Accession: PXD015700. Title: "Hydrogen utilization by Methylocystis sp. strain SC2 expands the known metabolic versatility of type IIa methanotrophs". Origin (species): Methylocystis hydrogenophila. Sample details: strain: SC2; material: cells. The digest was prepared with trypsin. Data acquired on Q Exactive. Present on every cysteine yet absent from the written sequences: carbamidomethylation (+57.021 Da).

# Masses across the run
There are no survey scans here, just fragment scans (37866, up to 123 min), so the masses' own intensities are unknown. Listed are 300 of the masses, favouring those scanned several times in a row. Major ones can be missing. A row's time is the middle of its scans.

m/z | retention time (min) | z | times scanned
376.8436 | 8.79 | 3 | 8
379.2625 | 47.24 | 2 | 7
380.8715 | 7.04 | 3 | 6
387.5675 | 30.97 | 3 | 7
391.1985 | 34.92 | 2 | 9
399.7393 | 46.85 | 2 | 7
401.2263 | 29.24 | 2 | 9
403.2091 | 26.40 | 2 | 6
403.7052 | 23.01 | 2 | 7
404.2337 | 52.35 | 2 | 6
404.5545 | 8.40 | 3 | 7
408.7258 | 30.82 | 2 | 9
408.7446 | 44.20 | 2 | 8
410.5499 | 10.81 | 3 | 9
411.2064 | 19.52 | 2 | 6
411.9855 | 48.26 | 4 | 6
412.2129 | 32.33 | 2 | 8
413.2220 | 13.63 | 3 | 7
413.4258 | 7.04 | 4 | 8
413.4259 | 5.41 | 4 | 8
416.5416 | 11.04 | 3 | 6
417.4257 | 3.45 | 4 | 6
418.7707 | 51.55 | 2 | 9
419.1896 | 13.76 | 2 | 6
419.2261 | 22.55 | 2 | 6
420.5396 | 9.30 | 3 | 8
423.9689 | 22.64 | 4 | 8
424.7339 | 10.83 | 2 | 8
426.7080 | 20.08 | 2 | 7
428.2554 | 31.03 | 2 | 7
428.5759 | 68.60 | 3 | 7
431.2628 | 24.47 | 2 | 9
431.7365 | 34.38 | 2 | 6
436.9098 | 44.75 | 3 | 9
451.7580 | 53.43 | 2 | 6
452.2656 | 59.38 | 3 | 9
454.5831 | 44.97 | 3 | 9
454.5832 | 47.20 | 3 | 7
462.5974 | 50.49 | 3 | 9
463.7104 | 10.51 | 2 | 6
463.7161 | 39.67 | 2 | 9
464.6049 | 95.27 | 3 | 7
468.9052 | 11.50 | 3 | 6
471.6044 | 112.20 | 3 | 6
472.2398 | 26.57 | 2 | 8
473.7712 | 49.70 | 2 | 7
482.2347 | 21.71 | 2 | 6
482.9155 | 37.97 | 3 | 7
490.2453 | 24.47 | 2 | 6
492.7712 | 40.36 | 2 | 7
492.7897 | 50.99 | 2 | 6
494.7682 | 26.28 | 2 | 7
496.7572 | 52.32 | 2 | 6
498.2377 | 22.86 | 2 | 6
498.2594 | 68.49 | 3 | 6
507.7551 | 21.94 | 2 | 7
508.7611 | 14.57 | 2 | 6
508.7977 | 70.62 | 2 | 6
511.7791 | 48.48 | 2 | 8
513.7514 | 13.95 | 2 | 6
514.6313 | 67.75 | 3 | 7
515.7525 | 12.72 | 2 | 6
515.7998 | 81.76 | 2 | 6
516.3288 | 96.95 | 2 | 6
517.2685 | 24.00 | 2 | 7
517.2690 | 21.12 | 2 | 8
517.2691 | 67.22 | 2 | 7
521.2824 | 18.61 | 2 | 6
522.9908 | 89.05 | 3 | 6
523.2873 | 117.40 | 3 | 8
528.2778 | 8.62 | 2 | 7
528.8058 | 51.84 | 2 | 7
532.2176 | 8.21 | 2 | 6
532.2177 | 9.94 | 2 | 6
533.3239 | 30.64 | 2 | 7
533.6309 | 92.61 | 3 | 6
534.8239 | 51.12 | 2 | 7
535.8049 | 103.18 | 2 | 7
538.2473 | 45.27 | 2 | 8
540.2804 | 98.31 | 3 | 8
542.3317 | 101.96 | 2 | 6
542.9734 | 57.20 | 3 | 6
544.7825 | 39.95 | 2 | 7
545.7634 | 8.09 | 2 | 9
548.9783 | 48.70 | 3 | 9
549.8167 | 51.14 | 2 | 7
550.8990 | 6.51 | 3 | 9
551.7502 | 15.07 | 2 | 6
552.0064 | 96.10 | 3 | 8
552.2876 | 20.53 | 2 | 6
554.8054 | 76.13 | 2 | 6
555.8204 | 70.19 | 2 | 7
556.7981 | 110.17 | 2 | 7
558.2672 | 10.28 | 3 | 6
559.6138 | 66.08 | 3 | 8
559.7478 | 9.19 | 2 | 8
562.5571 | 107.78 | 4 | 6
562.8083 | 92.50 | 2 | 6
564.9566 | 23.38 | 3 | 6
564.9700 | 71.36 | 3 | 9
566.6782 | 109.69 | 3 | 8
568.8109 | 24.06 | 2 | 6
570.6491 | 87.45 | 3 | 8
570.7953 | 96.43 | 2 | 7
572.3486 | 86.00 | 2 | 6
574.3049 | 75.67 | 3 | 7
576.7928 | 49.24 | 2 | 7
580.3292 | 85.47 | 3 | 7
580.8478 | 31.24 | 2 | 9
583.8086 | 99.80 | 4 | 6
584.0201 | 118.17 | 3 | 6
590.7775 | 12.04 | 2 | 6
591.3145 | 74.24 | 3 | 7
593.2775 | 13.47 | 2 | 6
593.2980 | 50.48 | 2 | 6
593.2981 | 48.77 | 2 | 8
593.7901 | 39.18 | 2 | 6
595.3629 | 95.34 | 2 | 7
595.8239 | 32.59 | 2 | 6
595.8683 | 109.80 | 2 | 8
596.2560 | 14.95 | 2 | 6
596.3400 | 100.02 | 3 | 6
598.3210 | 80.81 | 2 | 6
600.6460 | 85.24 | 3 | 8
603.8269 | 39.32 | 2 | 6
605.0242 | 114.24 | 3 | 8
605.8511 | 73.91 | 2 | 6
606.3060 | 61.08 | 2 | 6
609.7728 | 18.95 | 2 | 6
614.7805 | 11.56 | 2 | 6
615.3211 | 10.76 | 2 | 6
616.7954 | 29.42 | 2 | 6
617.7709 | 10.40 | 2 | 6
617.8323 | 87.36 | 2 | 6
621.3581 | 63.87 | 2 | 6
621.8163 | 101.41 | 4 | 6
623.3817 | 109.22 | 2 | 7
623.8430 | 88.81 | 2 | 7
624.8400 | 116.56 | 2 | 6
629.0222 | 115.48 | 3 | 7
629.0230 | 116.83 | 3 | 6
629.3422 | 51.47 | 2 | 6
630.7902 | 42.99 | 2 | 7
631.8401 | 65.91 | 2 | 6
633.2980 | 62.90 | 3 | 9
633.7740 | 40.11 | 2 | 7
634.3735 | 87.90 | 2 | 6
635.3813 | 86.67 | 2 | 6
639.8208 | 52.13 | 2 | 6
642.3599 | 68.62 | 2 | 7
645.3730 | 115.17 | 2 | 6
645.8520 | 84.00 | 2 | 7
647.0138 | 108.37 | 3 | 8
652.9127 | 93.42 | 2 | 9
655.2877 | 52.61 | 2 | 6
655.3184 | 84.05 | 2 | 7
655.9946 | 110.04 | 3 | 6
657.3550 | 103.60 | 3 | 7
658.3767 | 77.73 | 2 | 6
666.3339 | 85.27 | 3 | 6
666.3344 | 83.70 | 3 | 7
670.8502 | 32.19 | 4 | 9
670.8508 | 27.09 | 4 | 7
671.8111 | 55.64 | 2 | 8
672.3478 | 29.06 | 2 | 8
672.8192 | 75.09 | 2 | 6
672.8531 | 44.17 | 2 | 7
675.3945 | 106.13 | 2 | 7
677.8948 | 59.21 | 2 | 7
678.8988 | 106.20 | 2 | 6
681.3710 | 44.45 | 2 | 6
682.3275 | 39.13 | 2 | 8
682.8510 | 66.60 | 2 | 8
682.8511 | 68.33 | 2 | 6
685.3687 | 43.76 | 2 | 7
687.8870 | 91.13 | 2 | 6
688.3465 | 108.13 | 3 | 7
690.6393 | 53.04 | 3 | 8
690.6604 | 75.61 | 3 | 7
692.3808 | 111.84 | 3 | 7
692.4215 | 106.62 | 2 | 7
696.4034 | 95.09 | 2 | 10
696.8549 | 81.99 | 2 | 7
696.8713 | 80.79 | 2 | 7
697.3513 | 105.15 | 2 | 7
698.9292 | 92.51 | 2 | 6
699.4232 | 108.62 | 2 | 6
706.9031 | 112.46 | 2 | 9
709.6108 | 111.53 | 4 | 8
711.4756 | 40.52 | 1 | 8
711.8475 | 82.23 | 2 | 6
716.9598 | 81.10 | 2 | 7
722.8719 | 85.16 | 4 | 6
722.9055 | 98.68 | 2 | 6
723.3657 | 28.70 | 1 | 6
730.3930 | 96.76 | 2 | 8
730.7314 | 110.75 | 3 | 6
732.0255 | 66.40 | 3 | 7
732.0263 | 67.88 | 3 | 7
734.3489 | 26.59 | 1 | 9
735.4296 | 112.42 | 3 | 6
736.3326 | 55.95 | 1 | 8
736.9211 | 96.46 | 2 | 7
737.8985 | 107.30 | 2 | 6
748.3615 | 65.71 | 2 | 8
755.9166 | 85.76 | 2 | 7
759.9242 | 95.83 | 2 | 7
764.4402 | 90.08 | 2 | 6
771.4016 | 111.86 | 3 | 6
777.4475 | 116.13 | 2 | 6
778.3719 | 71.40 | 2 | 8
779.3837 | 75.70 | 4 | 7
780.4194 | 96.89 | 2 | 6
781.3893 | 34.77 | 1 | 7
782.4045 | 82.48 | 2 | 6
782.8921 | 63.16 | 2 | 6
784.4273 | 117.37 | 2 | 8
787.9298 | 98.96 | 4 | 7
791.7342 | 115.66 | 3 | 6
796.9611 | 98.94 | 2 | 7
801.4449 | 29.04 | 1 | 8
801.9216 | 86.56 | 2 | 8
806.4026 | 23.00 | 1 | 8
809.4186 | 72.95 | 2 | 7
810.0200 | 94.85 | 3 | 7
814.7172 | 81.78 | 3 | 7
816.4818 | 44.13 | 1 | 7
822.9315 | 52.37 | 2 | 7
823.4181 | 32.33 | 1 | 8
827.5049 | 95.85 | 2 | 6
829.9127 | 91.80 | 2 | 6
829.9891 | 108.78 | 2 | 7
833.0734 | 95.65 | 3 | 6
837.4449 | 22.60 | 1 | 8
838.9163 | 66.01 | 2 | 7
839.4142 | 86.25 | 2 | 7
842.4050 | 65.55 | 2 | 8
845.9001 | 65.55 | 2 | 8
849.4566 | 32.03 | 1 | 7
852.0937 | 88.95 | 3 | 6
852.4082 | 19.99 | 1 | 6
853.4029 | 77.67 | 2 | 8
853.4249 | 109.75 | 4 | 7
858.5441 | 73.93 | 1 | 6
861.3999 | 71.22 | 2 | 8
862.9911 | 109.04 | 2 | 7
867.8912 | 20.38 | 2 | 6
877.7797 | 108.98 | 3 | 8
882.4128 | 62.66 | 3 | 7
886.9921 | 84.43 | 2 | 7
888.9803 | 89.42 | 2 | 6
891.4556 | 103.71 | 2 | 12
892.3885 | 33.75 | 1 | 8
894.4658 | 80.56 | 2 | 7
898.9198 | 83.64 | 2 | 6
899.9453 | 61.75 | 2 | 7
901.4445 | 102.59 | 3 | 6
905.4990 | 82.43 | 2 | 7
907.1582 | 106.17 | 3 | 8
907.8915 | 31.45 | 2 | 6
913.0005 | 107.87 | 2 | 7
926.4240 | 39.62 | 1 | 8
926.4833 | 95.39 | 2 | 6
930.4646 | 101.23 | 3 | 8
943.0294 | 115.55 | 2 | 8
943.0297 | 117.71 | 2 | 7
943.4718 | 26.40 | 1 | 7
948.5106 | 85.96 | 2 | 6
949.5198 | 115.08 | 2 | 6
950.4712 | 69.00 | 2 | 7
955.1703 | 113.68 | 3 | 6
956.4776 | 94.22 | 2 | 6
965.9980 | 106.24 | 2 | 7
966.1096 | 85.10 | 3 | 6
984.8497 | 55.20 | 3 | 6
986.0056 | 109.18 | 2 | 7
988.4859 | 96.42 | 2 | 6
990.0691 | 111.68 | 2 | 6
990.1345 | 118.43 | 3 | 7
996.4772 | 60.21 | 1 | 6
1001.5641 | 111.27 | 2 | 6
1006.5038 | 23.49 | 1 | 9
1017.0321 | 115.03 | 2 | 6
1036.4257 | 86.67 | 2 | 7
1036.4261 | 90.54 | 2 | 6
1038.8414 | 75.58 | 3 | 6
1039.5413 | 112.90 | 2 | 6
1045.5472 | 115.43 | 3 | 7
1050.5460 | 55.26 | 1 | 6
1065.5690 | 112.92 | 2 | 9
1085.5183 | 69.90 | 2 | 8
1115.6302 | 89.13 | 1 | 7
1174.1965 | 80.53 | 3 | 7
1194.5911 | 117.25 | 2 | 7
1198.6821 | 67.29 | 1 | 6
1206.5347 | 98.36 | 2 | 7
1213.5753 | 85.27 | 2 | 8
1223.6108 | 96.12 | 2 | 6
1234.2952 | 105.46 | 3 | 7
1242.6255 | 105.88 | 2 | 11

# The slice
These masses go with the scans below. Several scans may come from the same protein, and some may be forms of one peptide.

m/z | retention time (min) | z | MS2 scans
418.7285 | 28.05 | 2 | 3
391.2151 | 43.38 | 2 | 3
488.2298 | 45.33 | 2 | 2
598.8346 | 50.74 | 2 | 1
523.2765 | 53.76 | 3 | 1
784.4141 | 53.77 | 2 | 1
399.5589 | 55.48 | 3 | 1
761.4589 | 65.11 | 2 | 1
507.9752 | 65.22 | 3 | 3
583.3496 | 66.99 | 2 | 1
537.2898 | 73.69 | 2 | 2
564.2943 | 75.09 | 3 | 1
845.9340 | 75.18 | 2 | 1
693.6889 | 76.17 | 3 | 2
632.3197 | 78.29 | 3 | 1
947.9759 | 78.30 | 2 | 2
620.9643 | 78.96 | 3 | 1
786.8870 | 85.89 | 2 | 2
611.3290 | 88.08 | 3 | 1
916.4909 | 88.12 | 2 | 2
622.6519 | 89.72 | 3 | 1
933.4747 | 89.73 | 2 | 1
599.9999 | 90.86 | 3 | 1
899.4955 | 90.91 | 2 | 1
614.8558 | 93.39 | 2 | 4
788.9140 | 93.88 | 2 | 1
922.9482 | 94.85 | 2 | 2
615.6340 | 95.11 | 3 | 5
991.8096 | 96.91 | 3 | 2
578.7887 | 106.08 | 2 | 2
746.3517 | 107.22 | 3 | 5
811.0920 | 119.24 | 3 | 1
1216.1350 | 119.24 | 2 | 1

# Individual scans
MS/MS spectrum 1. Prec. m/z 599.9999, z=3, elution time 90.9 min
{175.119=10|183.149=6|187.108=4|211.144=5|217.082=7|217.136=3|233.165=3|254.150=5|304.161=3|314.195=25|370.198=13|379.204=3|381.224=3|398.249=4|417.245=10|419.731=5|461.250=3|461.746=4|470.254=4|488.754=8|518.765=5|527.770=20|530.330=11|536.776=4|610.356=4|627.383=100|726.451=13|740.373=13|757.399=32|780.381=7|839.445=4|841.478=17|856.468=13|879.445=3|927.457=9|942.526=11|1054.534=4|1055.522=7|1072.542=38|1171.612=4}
Candidate peptides:
* QLRPFDVTDVPLLER: 99%
Annotation: y1 = 175.119, y2 = 304.161, y3 = 417.245, y4 = 530.330, y5 = 627.383, y5++ = 314.195, y6 = 726.451, y7 = 841.478, y8 = 942.526, b3 = 398.249, b6 = 757.399, b6++ = 379.204, b7 = 856.468, b9 = 1072.542, b9++ = 536.776, b10 = 1171.612, y5-NH3 = 610.356, b3-NH3 = 381.224, b6-NH3 = 740.373, b6-H2O++ = 370.198, b7-NH3 = 839.445, b7-H2O++ = 419.731, b8-H2O++ = 470.254, b9-H2O = 1054.534, b9-NH3 = 1055.522, b9-H2O++ = 527.770, int(PL-CO) = 183.149, int(PL) = 211.144, int(TD) = 217.082

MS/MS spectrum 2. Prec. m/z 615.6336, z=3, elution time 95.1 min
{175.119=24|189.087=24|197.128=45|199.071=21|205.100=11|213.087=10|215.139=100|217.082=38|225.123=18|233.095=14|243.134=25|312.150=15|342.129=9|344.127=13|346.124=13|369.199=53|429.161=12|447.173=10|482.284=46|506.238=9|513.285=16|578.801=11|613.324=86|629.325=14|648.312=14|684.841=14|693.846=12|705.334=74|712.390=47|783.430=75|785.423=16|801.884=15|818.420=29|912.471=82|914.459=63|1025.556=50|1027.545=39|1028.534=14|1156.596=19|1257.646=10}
Candidate peptides:
* ELSEETMLEAVMLGHR: 99%
Annotation: y1 = 175.119, y3 = 369.199, y4 = 482.284, y5 = 613.324, y6 = 712.390, y7 = 783.430, y8 = 912.471, y9 = 1025.556, y9++ = 513.285, y10 = 1156.596, y10++ = 578.801, y11 = 1257.646, y11++ = 629.325, y12++ = 693.846, y14++ = 801.884, b2 = 243.134, y12-H2O++ = 684.841, b2-H2O = 225.123, a2 = 215.139, int(SE-CO) = 189.087, int(SE-H2O) = 199.071, int(TM-CO) = 205.100, int(SE) = 217.082, int(TM) = 233.095, int(SEE) = 346.124, int(SEET) = 447.173

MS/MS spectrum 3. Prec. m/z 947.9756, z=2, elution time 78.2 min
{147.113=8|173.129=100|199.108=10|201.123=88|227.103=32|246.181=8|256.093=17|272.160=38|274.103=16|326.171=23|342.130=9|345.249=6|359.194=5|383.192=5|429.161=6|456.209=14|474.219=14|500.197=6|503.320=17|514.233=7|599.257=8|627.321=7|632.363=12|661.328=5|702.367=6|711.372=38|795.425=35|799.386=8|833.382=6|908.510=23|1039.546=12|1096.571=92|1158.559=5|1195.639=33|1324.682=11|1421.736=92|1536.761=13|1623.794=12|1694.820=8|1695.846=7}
Candidate peptides:
* SIASDPEVGMIYEGTVVK: 99%
Annotation: y1 = 147.113, y2 = 246.181, y3 = 345.249, y5 = 503.320, y6 = 632.363, y7 = 795.425, y8 = 908.510, y9 = 1039.546, y10 = 1096.571, y11 = 1195.639, y12 = 1324.682, y13 = 1421.736, y13++ = 711.372, y14 = 1536.761, y15 = 1623.794, y16 = 1694.820, b2 = 201.123, b3 = 272.160, b4 = 359.194, b5 = 474.219, b8 = 799.386, y13-H2O++ = 702.367, b5-H2O = 456.209, a2 = 173.129, int(PE-CO) = 199.108, int(PE) = 227.103, int(ASD-H2O) = 256.093, int(ASD) = 274.103, int(PEV) = 326.171, int(DPE) = 342.130, int(PEVG) = 383.192, int(SDPE) = 429.161, int(PEVGM) = 514.233, int(PEVGMI) = 627.321

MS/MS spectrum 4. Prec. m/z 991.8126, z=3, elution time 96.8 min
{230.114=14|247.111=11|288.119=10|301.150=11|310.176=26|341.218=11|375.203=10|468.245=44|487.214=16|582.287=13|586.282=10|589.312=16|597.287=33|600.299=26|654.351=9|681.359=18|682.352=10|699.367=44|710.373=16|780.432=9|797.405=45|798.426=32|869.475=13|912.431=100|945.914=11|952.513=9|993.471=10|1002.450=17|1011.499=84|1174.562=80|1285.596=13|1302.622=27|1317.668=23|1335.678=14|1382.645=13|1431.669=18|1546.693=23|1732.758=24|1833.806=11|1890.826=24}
Candidate peptides:
* GETQALVVATLGTGEDEQYVDSLEGTYK: 99%
Annotation: y2 = 310.176, y4 = 468.245, y5 = 597.287, y6 = 710.373, y7 = 797.405, y8 = 912.431, y9 = 1011.499, y10 = 1174.562, y11 = 1302.622, y12 = 1431.669, y13 = 1546.693, y15 = 1732.758, y16 = 1833.806, y17 = 1890.826, y17++ = 945.914, y18++ = 1002.450, b3 = 288.119, b5 = 487.214, b6 = 600.299, b7 = 699.367, b9 = 869.475, y11-NH3 = 1285.596, b6-H2O = 582.287, b7-H2O = 681.359, b8-H2O = 780.432, b10-H2O = 952.513, int(TQ) = 230.114, int(TQA) = 301.150

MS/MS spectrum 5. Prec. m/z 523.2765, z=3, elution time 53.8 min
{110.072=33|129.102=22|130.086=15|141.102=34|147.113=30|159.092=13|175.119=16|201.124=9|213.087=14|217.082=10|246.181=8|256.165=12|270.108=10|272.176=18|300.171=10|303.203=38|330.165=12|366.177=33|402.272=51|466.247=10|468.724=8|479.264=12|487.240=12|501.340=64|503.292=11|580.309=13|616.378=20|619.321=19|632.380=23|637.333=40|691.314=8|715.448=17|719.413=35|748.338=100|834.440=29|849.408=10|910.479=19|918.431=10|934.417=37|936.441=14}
Candidate peptides:
* VEHLTGPDSMVVGVK: 99%
Annotation: y1 = 147.113, y2 = 246.181, y3 = 303.203, y4 = 402.272, y5 = 501.340, y6 = 632.380, y7 = 719.413, y8 = 834.440, y9++ = 466.247, b3 = 366.177, b4 = 479.264, b5 = 580.309, b6 = 637.333, b8 = 849.408, b9 = 936.441, b9++ = 468.724, y1-H2O = 129.102, y1-NH3 = 130.086, b6-H2O = 619.321, b9-H2O = 918.431, a2 = 201.124, int(PD) = 213.087, int(VVG) = 256.165, int(GPD) = 270.108, imm(H) = 110.072
Likely co-fragmented peptide: TDIVIVSAAR, 2+, precursor 522.81. Ions: y1 = 175.119, b2 = 217.082, b3 = 330.165, y5 = 503.292, y6 = 616.378, y7 = 715.448

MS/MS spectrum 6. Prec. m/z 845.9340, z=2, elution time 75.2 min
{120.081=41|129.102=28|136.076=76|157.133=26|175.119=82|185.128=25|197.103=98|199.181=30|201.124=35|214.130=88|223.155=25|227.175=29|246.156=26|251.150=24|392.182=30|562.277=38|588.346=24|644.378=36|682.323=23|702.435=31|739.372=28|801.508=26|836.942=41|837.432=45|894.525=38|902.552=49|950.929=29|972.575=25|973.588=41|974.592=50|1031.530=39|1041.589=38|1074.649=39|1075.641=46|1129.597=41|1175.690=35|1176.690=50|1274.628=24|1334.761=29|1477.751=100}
Candidate peptides:
* GRPSYVGGLLEMANAR: 90%
Annotation: y1 = 175.119, y2 = 246.156, y5 = 562.277, y10 = 1031.530, y14 = 1477.751, y14++ = 739.372, b2 = 214.130, b11 = 1129.597, b2-NH3 = 197.103, precursor-NH3++ = 837.432, int(LL-CO) = 199.181, int(LL) = 227.175, imm(Y) = 136.076

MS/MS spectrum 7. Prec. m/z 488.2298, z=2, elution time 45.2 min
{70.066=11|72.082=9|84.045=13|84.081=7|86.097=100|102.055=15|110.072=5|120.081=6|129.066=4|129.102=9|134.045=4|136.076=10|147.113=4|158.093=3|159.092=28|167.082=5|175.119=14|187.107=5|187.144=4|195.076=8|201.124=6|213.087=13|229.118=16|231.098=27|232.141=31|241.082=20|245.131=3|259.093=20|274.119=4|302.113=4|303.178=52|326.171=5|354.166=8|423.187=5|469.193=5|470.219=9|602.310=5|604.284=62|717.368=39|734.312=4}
Candidate peptides:
* EELDWAGR: 99%
Annotation: y1 = 175.119, y2 = 232.141, y3 = 303.178, y4++ = 245.131, y5 = 604.284, y6 = 717.368, b2 = 259.093, y1-NH3 = 158.093, b2-H2O = 241.082, b3-H2O = 354.166, b4-H2O = 469.193, a1 = 102.055, a2 = 231.098, int(AG) = 129.066, int(LD-CO) = 201.124, int(LD) = 229.118, int(DW-CO) = 274.119, int(DW) = 302.113, imm(E-H2O) = 84.045, imm(L/I) = 86.097, imm(W) = 159.092

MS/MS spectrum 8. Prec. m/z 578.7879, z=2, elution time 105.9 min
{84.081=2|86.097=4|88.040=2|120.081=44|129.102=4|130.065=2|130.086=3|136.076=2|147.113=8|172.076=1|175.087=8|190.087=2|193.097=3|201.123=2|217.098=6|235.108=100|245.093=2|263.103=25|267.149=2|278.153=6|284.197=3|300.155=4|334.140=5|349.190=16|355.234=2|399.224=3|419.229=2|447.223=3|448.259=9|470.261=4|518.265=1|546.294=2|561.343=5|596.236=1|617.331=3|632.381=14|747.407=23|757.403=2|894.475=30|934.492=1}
Candidate peptides:
* DFFDALVAMK: 99%
Annotation: y1 = 147.113, y2 = 278.153, y3 = 349.190, y4 = 448.259, y5 = 561.343, y6 = 632.381, y7 = 747.407, y8 = 894.475, b2 = 263.103, b5 = 596.236, y1-H2O = 129.102, y1-NH3 = 130.086, b2-H2O = 245.093, a1 = 88.040, a2 = 235.108, int(ALV) = 284.197, int(DAL) = 300.155, int(FDA) = 334.140, int(ALVA) = 355.234, int(DALV) = 399.224, int(FDAL) = 447.223, imm(K-NH3) = 84.081, imm(L/I) = 86.097, imm(F) = 120.081

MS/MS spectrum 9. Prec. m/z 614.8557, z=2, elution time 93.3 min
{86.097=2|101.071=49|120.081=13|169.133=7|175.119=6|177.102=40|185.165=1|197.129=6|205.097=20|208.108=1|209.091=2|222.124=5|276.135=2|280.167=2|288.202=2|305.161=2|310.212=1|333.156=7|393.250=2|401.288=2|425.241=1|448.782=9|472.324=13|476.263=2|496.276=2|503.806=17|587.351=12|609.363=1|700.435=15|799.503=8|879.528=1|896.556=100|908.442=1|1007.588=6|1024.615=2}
Candidate peptides:
* GFQPVLDAIIR: 50%
* GFQPVIDAIIR: 50%
Annotation for the first candidate: y1 = 175.119, y2 = 288.202, y3 = 401.288, y4 = 472.324, y5 = 587.351, y6 = 700.435, y7 = 799.503, y8 = 896.556, y8++ = 448.782, y9 = 1024.615, b2 = 205.097, b3 = 333.156, y8-NH3 = 879.528, y9-NH3 = 1007.588, y9-H2O++ = 503.806, a2 = 177.102, a3 = 305.161, int(PV-CO) = 169.133, int(PV) = 197.129, int(FQ) = 276.135, int(PVL) = 310.212, int(PVLD) = 425.241, int(PVLDA) = 496.276, int(PVLDAI) = 609.363, imm(L/I) = 86.097, imm(Q) = 101.071, imm(F) = 120.081

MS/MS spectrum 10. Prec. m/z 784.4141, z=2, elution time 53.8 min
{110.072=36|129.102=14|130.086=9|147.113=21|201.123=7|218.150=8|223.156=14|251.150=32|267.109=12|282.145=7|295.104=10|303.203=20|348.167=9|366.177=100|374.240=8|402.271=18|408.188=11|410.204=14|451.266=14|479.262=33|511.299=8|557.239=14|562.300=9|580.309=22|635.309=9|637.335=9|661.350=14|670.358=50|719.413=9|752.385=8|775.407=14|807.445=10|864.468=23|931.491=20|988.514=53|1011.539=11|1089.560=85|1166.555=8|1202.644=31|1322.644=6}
The same neutral mass as scan 5, in a different charge state and at about the same time. Shared peaks include scan 5's b3, b4, b5, b6, y1, y3, y4 and y7.
Candidate peptides:
* VEHLTGPDSMVVGVK: 99%
Annotation: y1 = 147.113, y3 = 303.203, y4 = 402.271, y7 = 719.413, y9 = 931.491, y10 = 988.514, y11 = 1089.560, y12 = 1202.644, y13++ = 670.358, b3 = 366.177, b4 = 479.262, b5 = 580.309, b6 = 637.335, b11 = 1166.555, b13 = 1322.644, y1-H2O = 129.102, y1-NH3 = 130.086, y13-H2O++ = 661.350, b3-H2O = 348.167, b5-H2O = 562.300, a2 = 201.123, a4 = 451.266, precursor-H2O++ = 775.407, int(HL-CO) = 223.156, int(HL) = 251.150, int(EH) = 267.109, imm(H) = 110.072

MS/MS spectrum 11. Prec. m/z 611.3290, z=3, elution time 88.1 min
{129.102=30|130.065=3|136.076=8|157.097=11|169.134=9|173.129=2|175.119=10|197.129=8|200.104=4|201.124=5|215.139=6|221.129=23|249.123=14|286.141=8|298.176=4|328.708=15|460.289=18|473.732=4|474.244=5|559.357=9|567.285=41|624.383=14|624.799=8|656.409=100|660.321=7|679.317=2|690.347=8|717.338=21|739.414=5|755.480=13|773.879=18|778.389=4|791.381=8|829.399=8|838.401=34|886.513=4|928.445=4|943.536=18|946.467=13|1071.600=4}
Candidate peptides:
* TFVDVGAAQGMVPVTIAR: 99%
Annotation: y1 = 175.119, y4 = 460.289, y5 = 559.357, y6 = 656.409, y6++ = 328.708, y7 = 755.480, y8 = 886.513, y9 = 943.536, y10 = 1071.600, b2 = 249.123, b7 = 690.347, b10 = 946.467, b10-H2O = 928.445, a2 = 221.129, int(VG-CO) = 129.102, int(VG) = 157.097, int(VP-CO) = 169.134, int(VT-CO) = 173.129, int(VP) = 197.129, int(AQ) = 200.104, int(VT) = 201.124, int(TI) = 215.139, int(PVT) = 298.176

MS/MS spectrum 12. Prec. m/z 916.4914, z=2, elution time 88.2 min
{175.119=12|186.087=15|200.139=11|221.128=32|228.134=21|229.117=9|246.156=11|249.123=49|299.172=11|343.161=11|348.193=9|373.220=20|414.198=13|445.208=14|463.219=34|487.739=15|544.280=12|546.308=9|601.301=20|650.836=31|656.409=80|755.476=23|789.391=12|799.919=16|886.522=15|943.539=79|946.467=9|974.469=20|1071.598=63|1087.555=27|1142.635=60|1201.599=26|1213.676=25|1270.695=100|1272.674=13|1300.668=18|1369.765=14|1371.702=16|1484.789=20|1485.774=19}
Same neutral mass as scan 11, in a different charge state and at about the same time. Shared peaks include scan 11's b2, b10, y1, y6, y7, y8, y9 and y10.
Candidate peptides:
* TFVDVGAAQGMVPVTIAR: 99%
Annotation: y1 = 175.119, y2 = 246.156, y6 = 656.409, y7 = 755.476, y8 = 886.522, y9 = 943.539, y10 = 1071.598, y11 = 1142.635, y12 = 1213.676, y13 = 1270.695, y14 = 1369.765, y15 = 1484.789, b2 = 249.123, b3 = 348.193, b4 = 463.219, b10 = 946.467, b4-H2O = 445.208, b5-H2O = 544.280, b6-H2O = 601.301, a2 = 221.128, int(QG) = 186.087, int(VGA) = 228.134, int(VGAA) = 299.172, int(DVGA) = 343.161

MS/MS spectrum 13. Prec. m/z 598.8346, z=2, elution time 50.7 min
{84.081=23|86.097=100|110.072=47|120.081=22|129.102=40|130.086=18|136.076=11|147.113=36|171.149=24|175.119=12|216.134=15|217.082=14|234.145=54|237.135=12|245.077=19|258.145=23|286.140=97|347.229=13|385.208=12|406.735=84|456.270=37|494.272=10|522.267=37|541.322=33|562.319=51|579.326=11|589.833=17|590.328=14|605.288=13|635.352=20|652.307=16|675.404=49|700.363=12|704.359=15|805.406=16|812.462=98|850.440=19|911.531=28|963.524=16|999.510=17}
Candidate peptides:
* DGLVHISQLSK: 99%
Annotation: y1 = 147.113, y2 = 234.145, y3 = 347.229, y5 = 562.319, y6 = 675.404, y7 = 812.462, y7++ = 406.735, y8 = 911.531, y8++ = 456.270, y10++ = 541.322, b3 = 286.140, b4 = 385.208, b5 = 522.267, b6 = 635.352, b8 = 850.440, b9 = 963.524, y1-H2O = 129.102, y1-NH3 = 130.086, y2-H2O = 216.134, a3 = 258.145, a5 = 494.272, precursor-H2O++ = 589.833, precursor-NH3++ = 590.328, int(VH) = 237.135, imm(K-NH3) = 84.081, imm(L/I) = 86.097, imm(H) = 110.072

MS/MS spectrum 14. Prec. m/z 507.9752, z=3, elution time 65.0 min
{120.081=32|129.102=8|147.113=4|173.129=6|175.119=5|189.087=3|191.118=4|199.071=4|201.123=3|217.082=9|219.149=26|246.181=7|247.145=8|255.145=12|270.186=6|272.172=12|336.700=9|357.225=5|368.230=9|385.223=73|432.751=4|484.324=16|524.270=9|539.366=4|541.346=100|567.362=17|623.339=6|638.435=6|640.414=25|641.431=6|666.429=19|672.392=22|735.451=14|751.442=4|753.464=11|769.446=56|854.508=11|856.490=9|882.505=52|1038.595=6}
Candidate peptides:
* TVRPIVSEVGVLPR: 99%
Annotation: y1 = 175.119, y2 = 272.172, y4 = 484.324, y5 = 541.346, y6 = 640.414, y8 = 856.490, b2 = 201.123, b3 = 357.225, b5 = 567.362, b6 = 666.429, b7 = 753.464, b8 = 882.505, b10 = 1038.595, y2-NH3 = 255.145, y3-NH3 = 368.230, y7-H2O = 751.442, b7-H2O = 735.451, b8-H2O++ = 432.751, a2 = 173.129, a5 = 539.366, a6 = 638.435, a8 = 854.508, int(SE-CO) = 189.087, int(SE-H2O) = 199.071, int(SE) = 217.082

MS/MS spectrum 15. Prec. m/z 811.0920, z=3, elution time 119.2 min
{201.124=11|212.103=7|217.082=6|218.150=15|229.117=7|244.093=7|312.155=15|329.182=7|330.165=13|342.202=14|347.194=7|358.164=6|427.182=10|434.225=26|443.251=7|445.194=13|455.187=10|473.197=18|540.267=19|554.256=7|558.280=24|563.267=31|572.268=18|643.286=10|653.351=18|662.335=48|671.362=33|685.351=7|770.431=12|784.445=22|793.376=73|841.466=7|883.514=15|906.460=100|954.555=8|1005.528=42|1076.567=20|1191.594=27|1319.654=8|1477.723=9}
Candidate peptides:
* LSELDLIVAGTQDAVLMVESEAK: 99%
Annotation: y2 = 218.150, y3 = 347.194, y4 = 434.225, y5 = 563.267, y6 = 662.335, y7 = 793.376, y8 = 906.460, y9 = 1005.528, y10 = 1076.567, y11 = 1191.594, y12 = 1319.654, y14 = 1477.723, b2 = 201.124, b3 = 330.165, b4 = 443.251, b5 = 558.280, b6 = 671.362, b7 = 784.445, b8 = 883.514, b9 = 954.555, y3-H2O = 329.182, b3-H2O = 312.155, b5-H2O = 540.267, b6-H2O = 653.351, int(SE) = 217.082, int(LD) = 229.117, int(QD) = 244.093, int(LDL) = 342.202, int(ELD) = 358.164, int(SELD) = 445.194

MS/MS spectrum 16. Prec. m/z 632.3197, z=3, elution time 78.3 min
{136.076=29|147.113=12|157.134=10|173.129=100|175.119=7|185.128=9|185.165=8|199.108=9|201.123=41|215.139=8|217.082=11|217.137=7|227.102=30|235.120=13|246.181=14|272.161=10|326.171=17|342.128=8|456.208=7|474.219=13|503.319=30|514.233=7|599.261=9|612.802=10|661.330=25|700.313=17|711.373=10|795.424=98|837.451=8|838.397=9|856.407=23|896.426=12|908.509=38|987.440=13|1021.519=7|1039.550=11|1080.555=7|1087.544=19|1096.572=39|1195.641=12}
Same neutral mass as scan 3, in a different charge state and at about the same time. Recurring here: scan 3's y2, y5, y7, y8, y9, y10, y11 and y13++.
Candidate peptides:
* SIASDPEVGMIYEGTVVK: 99%
Annotation: y1 = 147.113, y2 = 246.181, y3++ = 173.129, y5 = 503.319, y7 = 795.424, y8 = 908.509, y9 = 1039.550, y10 = 1096.572, y11 = 1195.641, y13++ = 711.373, b2 = 201.123, b3 = 272.161, b5 = 474.219, b7 = 700.313, b9 = 856.407, b10 = 987.440, y4-NH3++ = 215.139, b5-H2O = 456.208, b9-H2O = 838.397, int(IA-CO) = 157.134, int(IA) = 185.128, int(PE-CO) = 199.108, int(PE) = 227.102, int(PEV) = 326.171, int(DPE) = 342.128, int(PEVGM) = 514.233, imm(Y) = 136.076

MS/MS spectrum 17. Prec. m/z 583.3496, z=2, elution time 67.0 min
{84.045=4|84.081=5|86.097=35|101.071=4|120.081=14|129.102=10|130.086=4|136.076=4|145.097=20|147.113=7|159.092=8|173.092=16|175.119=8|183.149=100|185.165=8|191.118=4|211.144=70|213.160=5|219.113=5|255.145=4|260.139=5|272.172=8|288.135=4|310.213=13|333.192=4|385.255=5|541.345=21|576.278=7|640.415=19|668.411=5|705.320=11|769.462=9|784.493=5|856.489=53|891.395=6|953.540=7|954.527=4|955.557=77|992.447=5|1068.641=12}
Relative to scan 14, this peptide measures about 356.22 Da lighter. Shared peaks include scan 14's y1, y2, y5, y6 and y8. Moved by the same mass: scan 14's b5 to 211.144 (b2 here), b6 to 310.213 (b3 here).
Candidate peptides:
* PIVSEVGVLPR: 99%
Annotation: y1 = 175.119, y2 = 272.172, y3 = 385.255, y5 = 541.345, y6 = 640.415, y7 = 769.462, y8 = 856.489, y9 = 955.557, y10 = 1068.641, b2 = 211.144, b3 = 310.213, y2-NH3 = 255.145, a2 = 183.149, int(IV-CO) = 185.165, int(IV) = 213.160, imm(E-H2O) = 84.045, imm(L/I) = 86.097

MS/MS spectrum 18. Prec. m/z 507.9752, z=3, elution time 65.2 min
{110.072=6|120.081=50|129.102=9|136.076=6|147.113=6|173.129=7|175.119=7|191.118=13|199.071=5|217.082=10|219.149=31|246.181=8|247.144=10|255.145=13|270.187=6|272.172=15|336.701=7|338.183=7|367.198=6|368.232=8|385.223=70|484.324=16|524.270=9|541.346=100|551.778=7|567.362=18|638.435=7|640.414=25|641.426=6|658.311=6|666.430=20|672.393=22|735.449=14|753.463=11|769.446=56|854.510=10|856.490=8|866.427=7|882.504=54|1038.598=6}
Same precursor as scan 14 and at about the same time. Shared peaks include scan 14's b8, b10, y1, y2, y4, y5, y6 and y8.
Candidate peptides:
* TVRPIVSEVGVLPR: 99%
Annotation: y1 = 175.119, y2 = 272.172, y4 = 484.324, y5 = 541.346, y6 = 640.414, y8 = 856.490, b5 = 567.362, b6 = 666.430, b7 = 753.463, b8 = 882.504, b10 = 1038.598, y2-NH3 = 255.145, y3-NH3 = 368.232, b7-H2O = 735.449, a2 = 173.129, a6 = 638.435, a8 = 854.510, int(SE-H2O) = 199.071, int(SE) = 217.082

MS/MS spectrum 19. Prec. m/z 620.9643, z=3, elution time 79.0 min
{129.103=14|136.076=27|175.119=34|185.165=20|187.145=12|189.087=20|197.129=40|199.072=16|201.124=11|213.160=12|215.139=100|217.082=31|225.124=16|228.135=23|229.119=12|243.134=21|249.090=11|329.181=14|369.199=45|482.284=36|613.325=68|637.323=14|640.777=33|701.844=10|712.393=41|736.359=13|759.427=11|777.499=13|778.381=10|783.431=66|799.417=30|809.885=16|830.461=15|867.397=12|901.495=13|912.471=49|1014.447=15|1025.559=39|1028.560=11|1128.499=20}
Against scan 2, this peptide measures about 15.99 Da heavier. Shared peaks include scan 2's y1, y3, y4, y5, y6, y7, y8 and y9. Moved by the same mass, divided by the ion's charge: scan 2's y11++ to 637.323, y12++ to 701.844, y14++ to 809.885.
Candidate peptides:
* ELSEETM(ox)LEAVMLGHR: 99%
Annotation: y1 = 175.119, y3 = 369.199, y4 = 482.284, y5 = 613.325, y6 = 712.393, y7 = 783.431, y8 = 912.471, y9 = 1025.559, y11++ = 637.323, y12++ = 701.844, y14++ = 809.885, b2 = 243.134, b2-H2O = 225.124, a2 = 215.139, int(SE-CO) = 189.087, int(SE-H2O) = 199.072, int(LS) = 201.124, int(SE) = 217.082, int(TM(ox)) = 249.090

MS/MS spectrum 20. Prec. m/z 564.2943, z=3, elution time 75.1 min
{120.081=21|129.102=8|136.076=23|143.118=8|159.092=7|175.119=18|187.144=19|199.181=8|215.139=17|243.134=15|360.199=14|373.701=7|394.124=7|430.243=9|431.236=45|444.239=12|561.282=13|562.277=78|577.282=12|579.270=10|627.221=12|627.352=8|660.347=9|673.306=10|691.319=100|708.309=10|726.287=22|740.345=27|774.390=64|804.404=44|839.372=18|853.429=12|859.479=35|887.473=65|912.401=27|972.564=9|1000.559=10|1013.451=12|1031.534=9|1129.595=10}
The same neutral mass as scan 6, at another charge and at about the same time. The peaks in common include scan 6's b11, y1, y5 and y10.
Candidate peptides:
* GRPSYVGGLLEMANAR: 99%
Annotation: y1 = 175.119, y3 = 360.199, y4 = 431.236, y5 = 562.277, y6 = 691.319, y7 = 804.404, y10 = 1031.534, b5 = 561.282, b6 = 660.347, b8 = 774.390, b9 = 887.473, b9++ = 444.239, b10 = 1000.559, b11 = 1129.595, y6-H2O = 673.306, a9 = 859.479, a10 = 972.564, int(LE-CO) = 215.139, int(LE) = 243.134, imm(Y) = 136.076

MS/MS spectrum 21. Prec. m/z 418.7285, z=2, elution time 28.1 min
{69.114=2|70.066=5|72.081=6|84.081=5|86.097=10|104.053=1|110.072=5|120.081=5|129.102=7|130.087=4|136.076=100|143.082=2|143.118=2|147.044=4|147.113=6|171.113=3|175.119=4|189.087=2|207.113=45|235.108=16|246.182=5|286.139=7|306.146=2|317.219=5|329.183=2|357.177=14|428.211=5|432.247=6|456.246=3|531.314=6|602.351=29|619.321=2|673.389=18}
Candidate peptides:
* YAAVDAVK: 99%
Annotation: y1 = 147.113, y2 = 246.182, y3 = 317.219, y4 = 432.247, y5 = 531.314, y6 = 602.351, y7 = 673.389, b2 = 235.108, b3 = 306.146, y1-H2O = 129.102, y1-NH3 = 130.087, a2 = 207.113, int(AA) = 143.082, int(AV-CO) = 143.118, int(AV) = 171.113, int(AVD) = 286.139, int(AAVD) = 357.177, imm(V) = 72.081, imm(K-NH3) = 84.081, imm(Y) = 136.076

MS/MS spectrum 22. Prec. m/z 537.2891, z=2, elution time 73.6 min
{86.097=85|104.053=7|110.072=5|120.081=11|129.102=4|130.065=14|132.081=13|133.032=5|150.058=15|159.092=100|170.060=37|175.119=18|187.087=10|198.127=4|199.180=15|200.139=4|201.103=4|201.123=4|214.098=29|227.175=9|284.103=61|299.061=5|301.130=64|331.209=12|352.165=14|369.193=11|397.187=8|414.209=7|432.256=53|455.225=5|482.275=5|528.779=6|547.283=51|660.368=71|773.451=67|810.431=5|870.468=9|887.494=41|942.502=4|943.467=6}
Candidate peptides:
* WNILDTGVR: 99%
Annotation: y1 = 175.119, y3 = 331.209, y4 = 432.256, y5 = 547.283, y6 = 660.368, y7 = 773.451, y8 = 887.494, b2 = 301.130, b3 = 414.209, y8-NH3 = 870.468, b2-NH3 = 284.103, b3-NH3 = 397.187, precursor-NH3++ = 528.779, int(IL-CO) = 199.180, int(IL) = 227.175, imm(L/I) = 86.097, imm(W) = 159.092

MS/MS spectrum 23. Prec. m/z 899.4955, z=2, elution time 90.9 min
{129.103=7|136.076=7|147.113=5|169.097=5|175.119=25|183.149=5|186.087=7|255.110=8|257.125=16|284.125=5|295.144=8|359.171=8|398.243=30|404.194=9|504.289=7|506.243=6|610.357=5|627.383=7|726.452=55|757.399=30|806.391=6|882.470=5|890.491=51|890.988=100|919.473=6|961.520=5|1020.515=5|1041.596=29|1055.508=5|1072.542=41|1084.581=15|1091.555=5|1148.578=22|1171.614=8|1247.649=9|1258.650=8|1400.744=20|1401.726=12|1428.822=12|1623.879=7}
The same neutral mass as scan 1, in a different charge state and at about the same time. Recurring here: that scan's b6, b9, b10, y1, y5 and y6.
Candidate peptides:
* QLRPFDVTDVPLLER: 90%
Annotation: y1 = 175.119, y5 = 627.383, y6 = 726.452, y9 = 1041.596, y12 = 1400.744, b6 = 757.399, b9 = 1072.542, b10 = 1171.614, b14 = 1623.879, y5-NH3 = 610.357, b9-NH3 = 1055.508, precursor-H2O++ = 890.491, precursor-NH3++ = 890.988

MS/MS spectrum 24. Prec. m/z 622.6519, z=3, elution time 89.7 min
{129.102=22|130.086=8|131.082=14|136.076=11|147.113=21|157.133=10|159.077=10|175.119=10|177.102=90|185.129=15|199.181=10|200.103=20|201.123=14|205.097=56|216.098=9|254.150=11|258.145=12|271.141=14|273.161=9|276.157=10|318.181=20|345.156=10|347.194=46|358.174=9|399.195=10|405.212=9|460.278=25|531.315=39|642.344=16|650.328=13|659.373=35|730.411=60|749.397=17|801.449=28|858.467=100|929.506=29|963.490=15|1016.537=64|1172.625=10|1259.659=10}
Candidate peptides: no reliable match

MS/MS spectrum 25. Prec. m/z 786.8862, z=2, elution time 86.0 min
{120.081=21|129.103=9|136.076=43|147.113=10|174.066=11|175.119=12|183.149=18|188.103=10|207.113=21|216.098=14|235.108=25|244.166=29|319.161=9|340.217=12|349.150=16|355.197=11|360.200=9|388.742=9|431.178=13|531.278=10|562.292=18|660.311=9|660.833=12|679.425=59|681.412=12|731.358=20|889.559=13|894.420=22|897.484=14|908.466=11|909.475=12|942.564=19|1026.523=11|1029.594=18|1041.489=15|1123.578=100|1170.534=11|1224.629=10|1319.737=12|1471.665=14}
Candidate peptides:
* YANTPETDFFLVR: 99%
Annotation: y1 = 175.119, y5 = 681.412, y7 = 897.484, y8 = 1026.523, y9 = 1123.578, y9++ = 562.292, y10 = 1224.629, b2 = 235.108, b3 = 349.150, y11-H2O++ = 660.833, a2 = 207.113, int(NT-CO) = 188.103, int(NT) = 216.098, imm(F) = 120.081, imm(Y) = 136.076

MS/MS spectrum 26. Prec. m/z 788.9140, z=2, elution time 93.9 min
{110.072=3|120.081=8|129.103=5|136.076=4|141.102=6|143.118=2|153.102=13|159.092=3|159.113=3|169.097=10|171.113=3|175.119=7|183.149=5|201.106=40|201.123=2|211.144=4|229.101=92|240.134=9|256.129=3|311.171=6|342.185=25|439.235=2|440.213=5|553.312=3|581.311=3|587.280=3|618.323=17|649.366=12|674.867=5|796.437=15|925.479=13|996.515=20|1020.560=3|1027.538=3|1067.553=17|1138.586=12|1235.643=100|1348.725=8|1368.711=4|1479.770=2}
Candidate peptides:
* PMLPAAAEFPYTLR: 99%
Annotation: y1 = 175.119, y5 = 649.366, y6 = 796.437, y7 = 925.479, y8 = 996.515, y9 = 1067.553, y10 = 1138.586, y11 = 1235.643, y11++ = 618.323, y12 = 1348.725, y12++ = 674.867, y13 = 1479.770, b2 = 229.101, b3 = 342.185, b4 = 439.235, b6 = 581.311, a2 = 201.106, int(PA-CO) = 141.102, int(PA) = 169.097, int(LP-CO) = 183.149, int(LP) = 211.144, int(PAA) = 240.134, int(PAAA) = 311.171, int(PAAAE) = 440.213, int(PAAAEF) = 587.280, imm(F) = 120.081, imm(Y) = 136.076

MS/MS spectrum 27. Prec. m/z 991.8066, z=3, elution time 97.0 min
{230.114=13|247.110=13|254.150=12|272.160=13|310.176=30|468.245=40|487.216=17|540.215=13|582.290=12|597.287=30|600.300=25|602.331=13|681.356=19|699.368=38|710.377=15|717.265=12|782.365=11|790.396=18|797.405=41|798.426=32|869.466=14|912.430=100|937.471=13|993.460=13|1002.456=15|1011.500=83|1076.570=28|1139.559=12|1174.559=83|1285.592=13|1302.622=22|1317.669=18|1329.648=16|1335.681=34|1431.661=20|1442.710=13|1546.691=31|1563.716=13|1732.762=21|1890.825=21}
The same precursor as scan 4 and at about the same time. Recurring here: scan 4's y9, y10, y11, y12, y13, y15, y17 and y18++.
Candidate peptides:
* GETQALVVATLGTGEDEQYVDSLEGTYK: 99%
Annotation: y2 = 310.176, y4 = 468.245, y5 = 597.287, y6 = 710.377, y7 = 797.405, y8 = 912.430, y9 = 1011.500, y10 = 1174.559, y11 = 1302.622, y12 = 1431.661, y13 = 1546.691, y15 = 1732.762, y17 = 1890.825, y18++ = 1002.456, b5 = 487.216, b6 = 600.300, b7 = 699.368, b9 = 869.466, y11-NH3 = 1285.592, y18-H2O++ = 993.460, b6-H2O = 582.290, b7-H2O = 681.356, int(TQ) = 230.114, int(VAT-H2O) = 254.150, int(VAT) = 272.160

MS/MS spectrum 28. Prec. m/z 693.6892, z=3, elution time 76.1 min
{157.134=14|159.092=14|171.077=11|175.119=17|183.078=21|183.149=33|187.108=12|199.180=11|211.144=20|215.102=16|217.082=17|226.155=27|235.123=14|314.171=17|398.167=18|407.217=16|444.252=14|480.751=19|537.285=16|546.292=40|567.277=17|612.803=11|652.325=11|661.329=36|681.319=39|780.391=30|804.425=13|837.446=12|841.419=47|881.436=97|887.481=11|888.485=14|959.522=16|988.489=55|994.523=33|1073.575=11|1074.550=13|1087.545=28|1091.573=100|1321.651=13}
Candidate peptides:
* APKPGQDFFPLTVNYQEK: 90%
Annotation: y4 = 567.277, y5 = 681.319, y6 = 780.391, y7 = 881.436, y8 = 994.523, y9 = 1091.573, y9++ = 546.292, b8 = 841.419, b9 = 988.489, y9-NH3 = 1074.550, y9-H2O++ = 537.285, int(PL-CO) = 183.149, int(PL) = 211.144, int(PK) = 226.155, int(PGQD) = 398.167

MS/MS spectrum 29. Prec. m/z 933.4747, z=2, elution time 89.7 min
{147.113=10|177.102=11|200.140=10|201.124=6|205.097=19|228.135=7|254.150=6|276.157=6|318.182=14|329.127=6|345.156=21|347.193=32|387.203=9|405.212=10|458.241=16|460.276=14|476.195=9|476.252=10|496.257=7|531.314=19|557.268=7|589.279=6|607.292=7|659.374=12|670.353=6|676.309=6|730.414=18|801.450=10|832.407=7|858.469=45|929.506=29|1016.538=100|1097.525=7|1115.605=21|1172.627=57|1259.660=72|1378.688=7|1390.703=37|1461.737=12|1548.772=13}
Candidate peptides: none found

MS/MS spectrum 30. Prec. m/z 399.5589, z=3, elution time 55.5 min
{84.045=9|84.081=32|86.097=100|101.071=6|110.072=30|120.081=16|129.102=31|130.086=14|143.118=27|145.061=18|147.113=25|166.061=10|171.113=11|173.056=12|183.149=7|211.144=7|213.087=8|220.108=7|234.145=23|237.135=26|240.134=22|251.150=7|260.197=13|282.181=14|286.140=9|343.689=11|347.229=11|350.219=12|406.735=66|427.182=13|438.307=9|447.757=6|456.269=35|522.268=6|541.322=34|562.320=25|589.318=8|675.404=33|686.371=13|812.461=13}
The same neutral mass as scan 13, in a different charge state, but 5 min later. Shared peaks include that scan's y2, y3, y5, y6, y7, y7++, y8++ and y10++.
Candidate peptides:
* DGLVHISQLSK: 99%
Annotation: y1 = 147.113, y2 = 234.145, y3 = 347.229, y5 = 562.320, y6 = 675.404, y7 = 812.461, y7++ = 406.735, y8++ = 456.269, y10++ = 541.322, b2 = 173.056, b3 = 286.140, b5 = 522.268, y1-H2O = 129.102, y1-NH3 = 130.086, y8-NH3++ = 447.757, a2 = 145.061, int(GL-CO) = 143.118, int(GL) = 171.113, int(VH) = 237.135, int(HI) = 251.150, int(LVH) = 350.219, imm(Q-NH3) = 84.045, imm(K-NH3) = 84.081, imm(L/I) = 86.097, imm(Q) = 101.071, imm(H) = 110.072

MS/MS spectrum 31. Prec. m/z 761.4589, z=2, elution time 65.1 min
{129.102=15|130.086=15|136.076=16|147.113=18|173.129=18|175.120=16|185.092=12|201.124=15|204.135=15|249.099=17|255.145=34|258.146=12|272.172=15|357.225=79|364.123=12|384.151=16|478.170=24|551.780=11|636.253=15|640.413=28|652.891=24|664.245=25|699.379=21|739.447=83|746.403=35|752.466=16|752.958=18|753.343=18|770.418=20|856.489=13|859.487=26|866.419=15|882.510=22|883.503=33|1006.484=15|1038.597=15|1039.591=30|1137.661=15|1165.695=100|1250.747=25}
The same neutral mass as scan 14, at another charge and at about the same time. The peaks in common include that scan's b2, b3, b8, b10, y1, y2, y6 and y8.
Candidate peptides:
* TVRPIVSEVGVLPR: 99%
Annotation: y1 = 175.120, y2 = 272.172, y6 = 640.413, y8 = 856.489, y11 = 1165.695, b2 = 201.124, b3 = 357.225, b8 = 882.510, b10 = 1038.597, b11 = 1137.661, b12 = 1250.747, y2-NH3 = 255.145, y12-NH3++ = 652.891, a2 = 173.129

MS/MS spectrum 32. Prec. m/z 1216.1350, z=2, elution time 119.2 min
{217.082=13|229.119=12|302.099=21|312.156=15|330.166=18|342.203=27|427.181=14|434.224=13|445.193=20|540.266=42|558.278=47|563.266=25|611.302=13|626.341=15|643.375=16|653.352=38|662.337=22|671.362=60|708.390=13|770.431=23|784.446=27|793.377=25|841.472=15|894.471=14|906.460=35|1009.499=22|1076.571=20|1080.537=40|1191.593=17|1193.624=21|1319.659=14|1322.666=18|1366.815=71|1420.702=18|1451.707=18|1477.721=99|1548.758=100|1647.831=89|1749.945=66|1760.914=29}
The same neutral mass as scan 15, at another charge and at about the same time. Recurring here: scan 15's y5, y6, y7, y8, y10, y11, y12 and y14.
Candidate peptides:
* LSELDLIVAGTQDAVLMVESEAK: 98%
Annotation: y4 = 434.224, y5 = 563.266, y6 = 662.337, y7 = 793.377, y8 = 906.460, y10 = 1076.571, y11 = 1191.593, y12 = 1319.659, y13 = 1420.702, y14 = 1477.721, y15 = 1548.758, y16 = 1647.831, y17 = 1760.914, b3 = 330.166, b5 = 558.278, b6 = 671.362, b7 = 784.446, b3-H2O = 312.156, b5-H2O = 540.266, b6-H2O = 653.352, int(SE) = 217.082, int(LD) = 229.119, int(LDL) = 342.203, int(SELD) = 445.193

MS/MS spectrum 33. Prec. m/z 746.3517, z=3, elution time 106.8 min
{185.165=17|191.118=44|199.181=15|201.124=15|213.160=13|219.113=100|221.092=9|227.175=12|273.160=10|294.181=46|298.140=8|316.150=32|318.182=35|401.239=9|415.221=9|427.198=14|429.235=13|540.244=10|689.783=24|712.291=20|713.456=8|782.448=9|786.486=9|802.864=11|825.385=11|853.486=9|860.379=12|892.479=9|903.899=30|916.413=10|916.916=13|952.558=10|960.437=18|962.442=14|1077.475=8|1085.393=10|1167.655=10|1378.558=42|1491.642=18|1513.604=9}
Candidate peptides:
* FAVLSDILGDEDHLGDMDFK: 99%
Annotation: y2 = 294.181, y4 = 540.244, y6 = 712.291, y7 = 825.385, y8 = 962.442, y9 = 1077.475, y12 = 1378.558, y12++ = 689.783, y13 = 1491.642, y14++ = 802.864, y15++ = 860.379, y16++ = 903.899, y17++ = 960.437, b2 = 219.113, b3 = 318.182, a2 = 191.118, int(VL-CO) = 185.165, int(IL-CO) = 199.181, int(LS) = 201.124, int(VL) = 213.160, int(IL) = 227.175, int(LSD-H2O) = 298.140, int(LSD) = 316.150, int(VLSD) = 415.221, int(LSDI) = 429.235

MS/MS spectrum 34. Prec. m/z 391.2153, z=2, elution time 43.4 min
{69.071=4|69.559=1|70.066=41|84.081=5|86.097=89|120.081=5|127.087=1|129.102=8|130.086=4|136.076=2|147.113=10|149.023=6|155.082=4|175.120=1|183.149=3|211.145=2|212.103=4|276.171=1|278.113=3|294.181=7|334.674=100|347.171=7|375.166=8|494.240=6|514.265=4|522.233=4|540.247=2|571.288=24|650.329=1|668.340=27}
Candidate peptides:
* IPGGYFK: 99%
Annotation: y1 = 147.113, y2 = 294.181, y4 = 514.265, y5 = 571.288, y6 = 668.340, y6++ = 334.674, b2 = 211.145, y1-H2O = 129.102, y1-NH3 = 130.086, y2-H2O = 276.171, a2 = 183.149, int(PG-CO) = 127.087, int(PG) = 155.082, int(PGG) = 212.103, int(GGY) = 278.113, int(PGGY) = 375.166, int(PGGYF) = 522.233, imm(P) = 70.066, imm(K-NH3) = 84.081, imm(L/I) = 86.097, imm(F) = 120.081, imm(Y) = 136.076

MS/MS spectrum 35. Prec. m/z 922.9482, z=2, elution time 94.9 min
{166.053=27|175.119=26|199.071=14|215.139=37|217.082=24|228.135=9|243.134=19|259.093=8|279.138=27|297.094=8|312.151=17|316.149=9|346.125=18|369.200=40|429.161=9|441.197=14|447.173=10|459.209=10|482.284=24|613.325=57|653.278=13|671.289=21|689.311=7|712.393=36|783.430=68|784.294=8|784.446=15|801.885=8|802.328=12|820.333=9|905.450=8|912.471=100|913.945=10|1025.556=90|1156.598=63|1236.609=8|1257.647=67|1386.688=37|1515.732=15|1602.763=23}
Same neutral mass as scan 2, in a different charge state and at about the same time. Recurring here: that scan's y5, y6, y7, y8, y9, y10, y11 and y14++.
Candidate peptides:
* ELSEETMLEAVMLGHR: 99%
Annotation: y1 = 175.119, y3 = 369.200, y4 = 482.284, y5 = 613.325, y6 = 712.393, y7 = 783.430, y8 = 912.471, y9 = 1025.556, y10 = 1156.598, y11 = 1257.647, y12 = 1386.688, y13 = 1515.732, y14 = 1602.763, y14++ = 801.885, b2 = 243.134, b4 = 459.209, b7 = 820.333, b4-H2O = 441.197, b6-H2O = 671.289, b7-H2O = 802.328, a2 = 215.139, precursor-H2O++ = 913.945, int(SE-H2O) = 199.071, int(SE) = 217.082, int(EE) = 259.093, int(SEE) = 346.125, int(SEET) = 447.173

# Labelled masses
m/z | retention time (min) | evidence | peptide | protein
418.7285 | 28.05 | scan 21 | YAAVDAVK | pnp
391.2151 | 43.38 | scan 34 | IPGGYFK | pnp
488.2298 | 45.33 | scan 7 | EELDWAGR | pnp
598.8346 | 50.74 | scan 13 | DGLVHISQLSK | pnp
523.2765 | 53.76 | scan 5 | VEHLTGPDSMVVGVK | Methyltransferase (A0A3G8M5N3)
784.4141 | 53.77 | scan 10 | VEHLTGPDSMVVGVK | Methyltransferase (A0A3G8M5N3)
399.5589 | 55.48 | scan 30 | DGLVHISQLSK | pnp
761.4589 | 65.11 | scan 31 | TVRPIVSEVGVLPR | a variant or close relative of pnp
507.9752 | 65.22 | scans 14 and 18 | TVRPIVSEVGVLPR | a variant or close relative of pnp
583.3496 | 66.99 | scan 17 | PIVSEVGVLPR | a variant or close relative of pnp
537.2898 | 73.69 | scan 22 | WNILDTGVR | a variant or close relative of pnp
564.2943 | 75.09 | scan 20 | GRPSYVGGLLEMANAR | Methyltransferase (A0A3G8M5N3)
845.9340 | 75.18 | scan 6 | GRPSYVGGLLEMANAR | Methyltransferase (A0A3G8M5N3)
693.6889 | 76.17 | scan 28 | APKPGQDFFPLTVNYQEK | a variant or close relative of pnp
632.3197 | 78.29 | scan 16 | SIASDPEVGMIYEGTVVK | a variant or close relative of pnp
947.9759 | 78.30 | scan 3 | SIASDPEVGMIYEGTVVK | a variant or close relative of pnp
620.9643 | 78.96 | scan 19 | ELSEETM(ox)LEAVMLGHR | pnp
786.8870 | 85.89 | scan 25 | YANTPETDFFLVR | Methyltransferase (A0A3G8M5N3)
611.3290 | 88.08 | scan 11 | TFVDVGAAQGMVPVTIAR | Methyltransferase (A0A3G8M5N3)
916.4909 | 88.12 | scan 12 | TFVDVGAAQGMVPVTIAR | Methyltransferase (A0A3G8M5N3)
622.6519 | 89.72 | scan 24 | not assigned | -
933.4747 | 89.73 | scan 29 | not assigned | -
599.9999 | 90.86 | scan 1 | QLRPFDVTDVPLLER | Protein-L-isoaspartate O-methyltransferase (A0A3G8M324)
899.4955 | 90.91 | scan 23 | QLRPFDVTDVPLLER | Protein-L-isoaspartate O-methyltransferase (A0A3G8M324)
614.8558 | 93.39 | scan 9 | GFQPVLDAIIR (I or L uncertain) | pnp
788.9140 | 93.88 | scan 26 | PMLPAAAEFPYTLR | pnp
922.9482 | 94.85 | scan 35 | ELSEETMLEAVMLGHR | pnp
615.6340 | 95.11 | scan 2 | ELSEETMLEAVMLGHR | pnp
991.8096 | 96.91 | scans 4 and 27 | GETQALVVATLGTGEDEQYVDSLEGTYK | pnp
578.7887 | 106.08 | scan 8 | DFFDALVAMK | Methyltransferase (A0A3G8M5N3)
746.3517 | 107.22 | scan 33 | FAVLSDILGDEDHLGDMDFK | pnp
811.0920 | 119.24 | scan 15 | LSELDLIVAGTQDAVLMVESEAK | pnp
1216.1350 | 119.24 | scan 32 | LSELDLIVAGTQDAVLMVESEAK | pnp

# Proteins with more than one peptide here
- Scans 2, 3, 4, 7, 9, 13, 14, 15, 16, 17, 18, 19, 21, 22, 26, 27, 28, 30, 31, 32, 33, 34 and 35: 15 peptides of Polyribonucleotide nucleotidyltransferase (pnp, A0ABX6EIL4, Methylocystis rosea) or of its close relatives.
- Scans 5, 6, 8, 10, 11, 12, 20 and 25: 5 peptides of Methyltransferase (EHO51_08145, A0A3G8M5N3, Methylocystis rosea). These scans cover residues 57-66, 76-104, 171-188 and 322-336 of its 336 residues.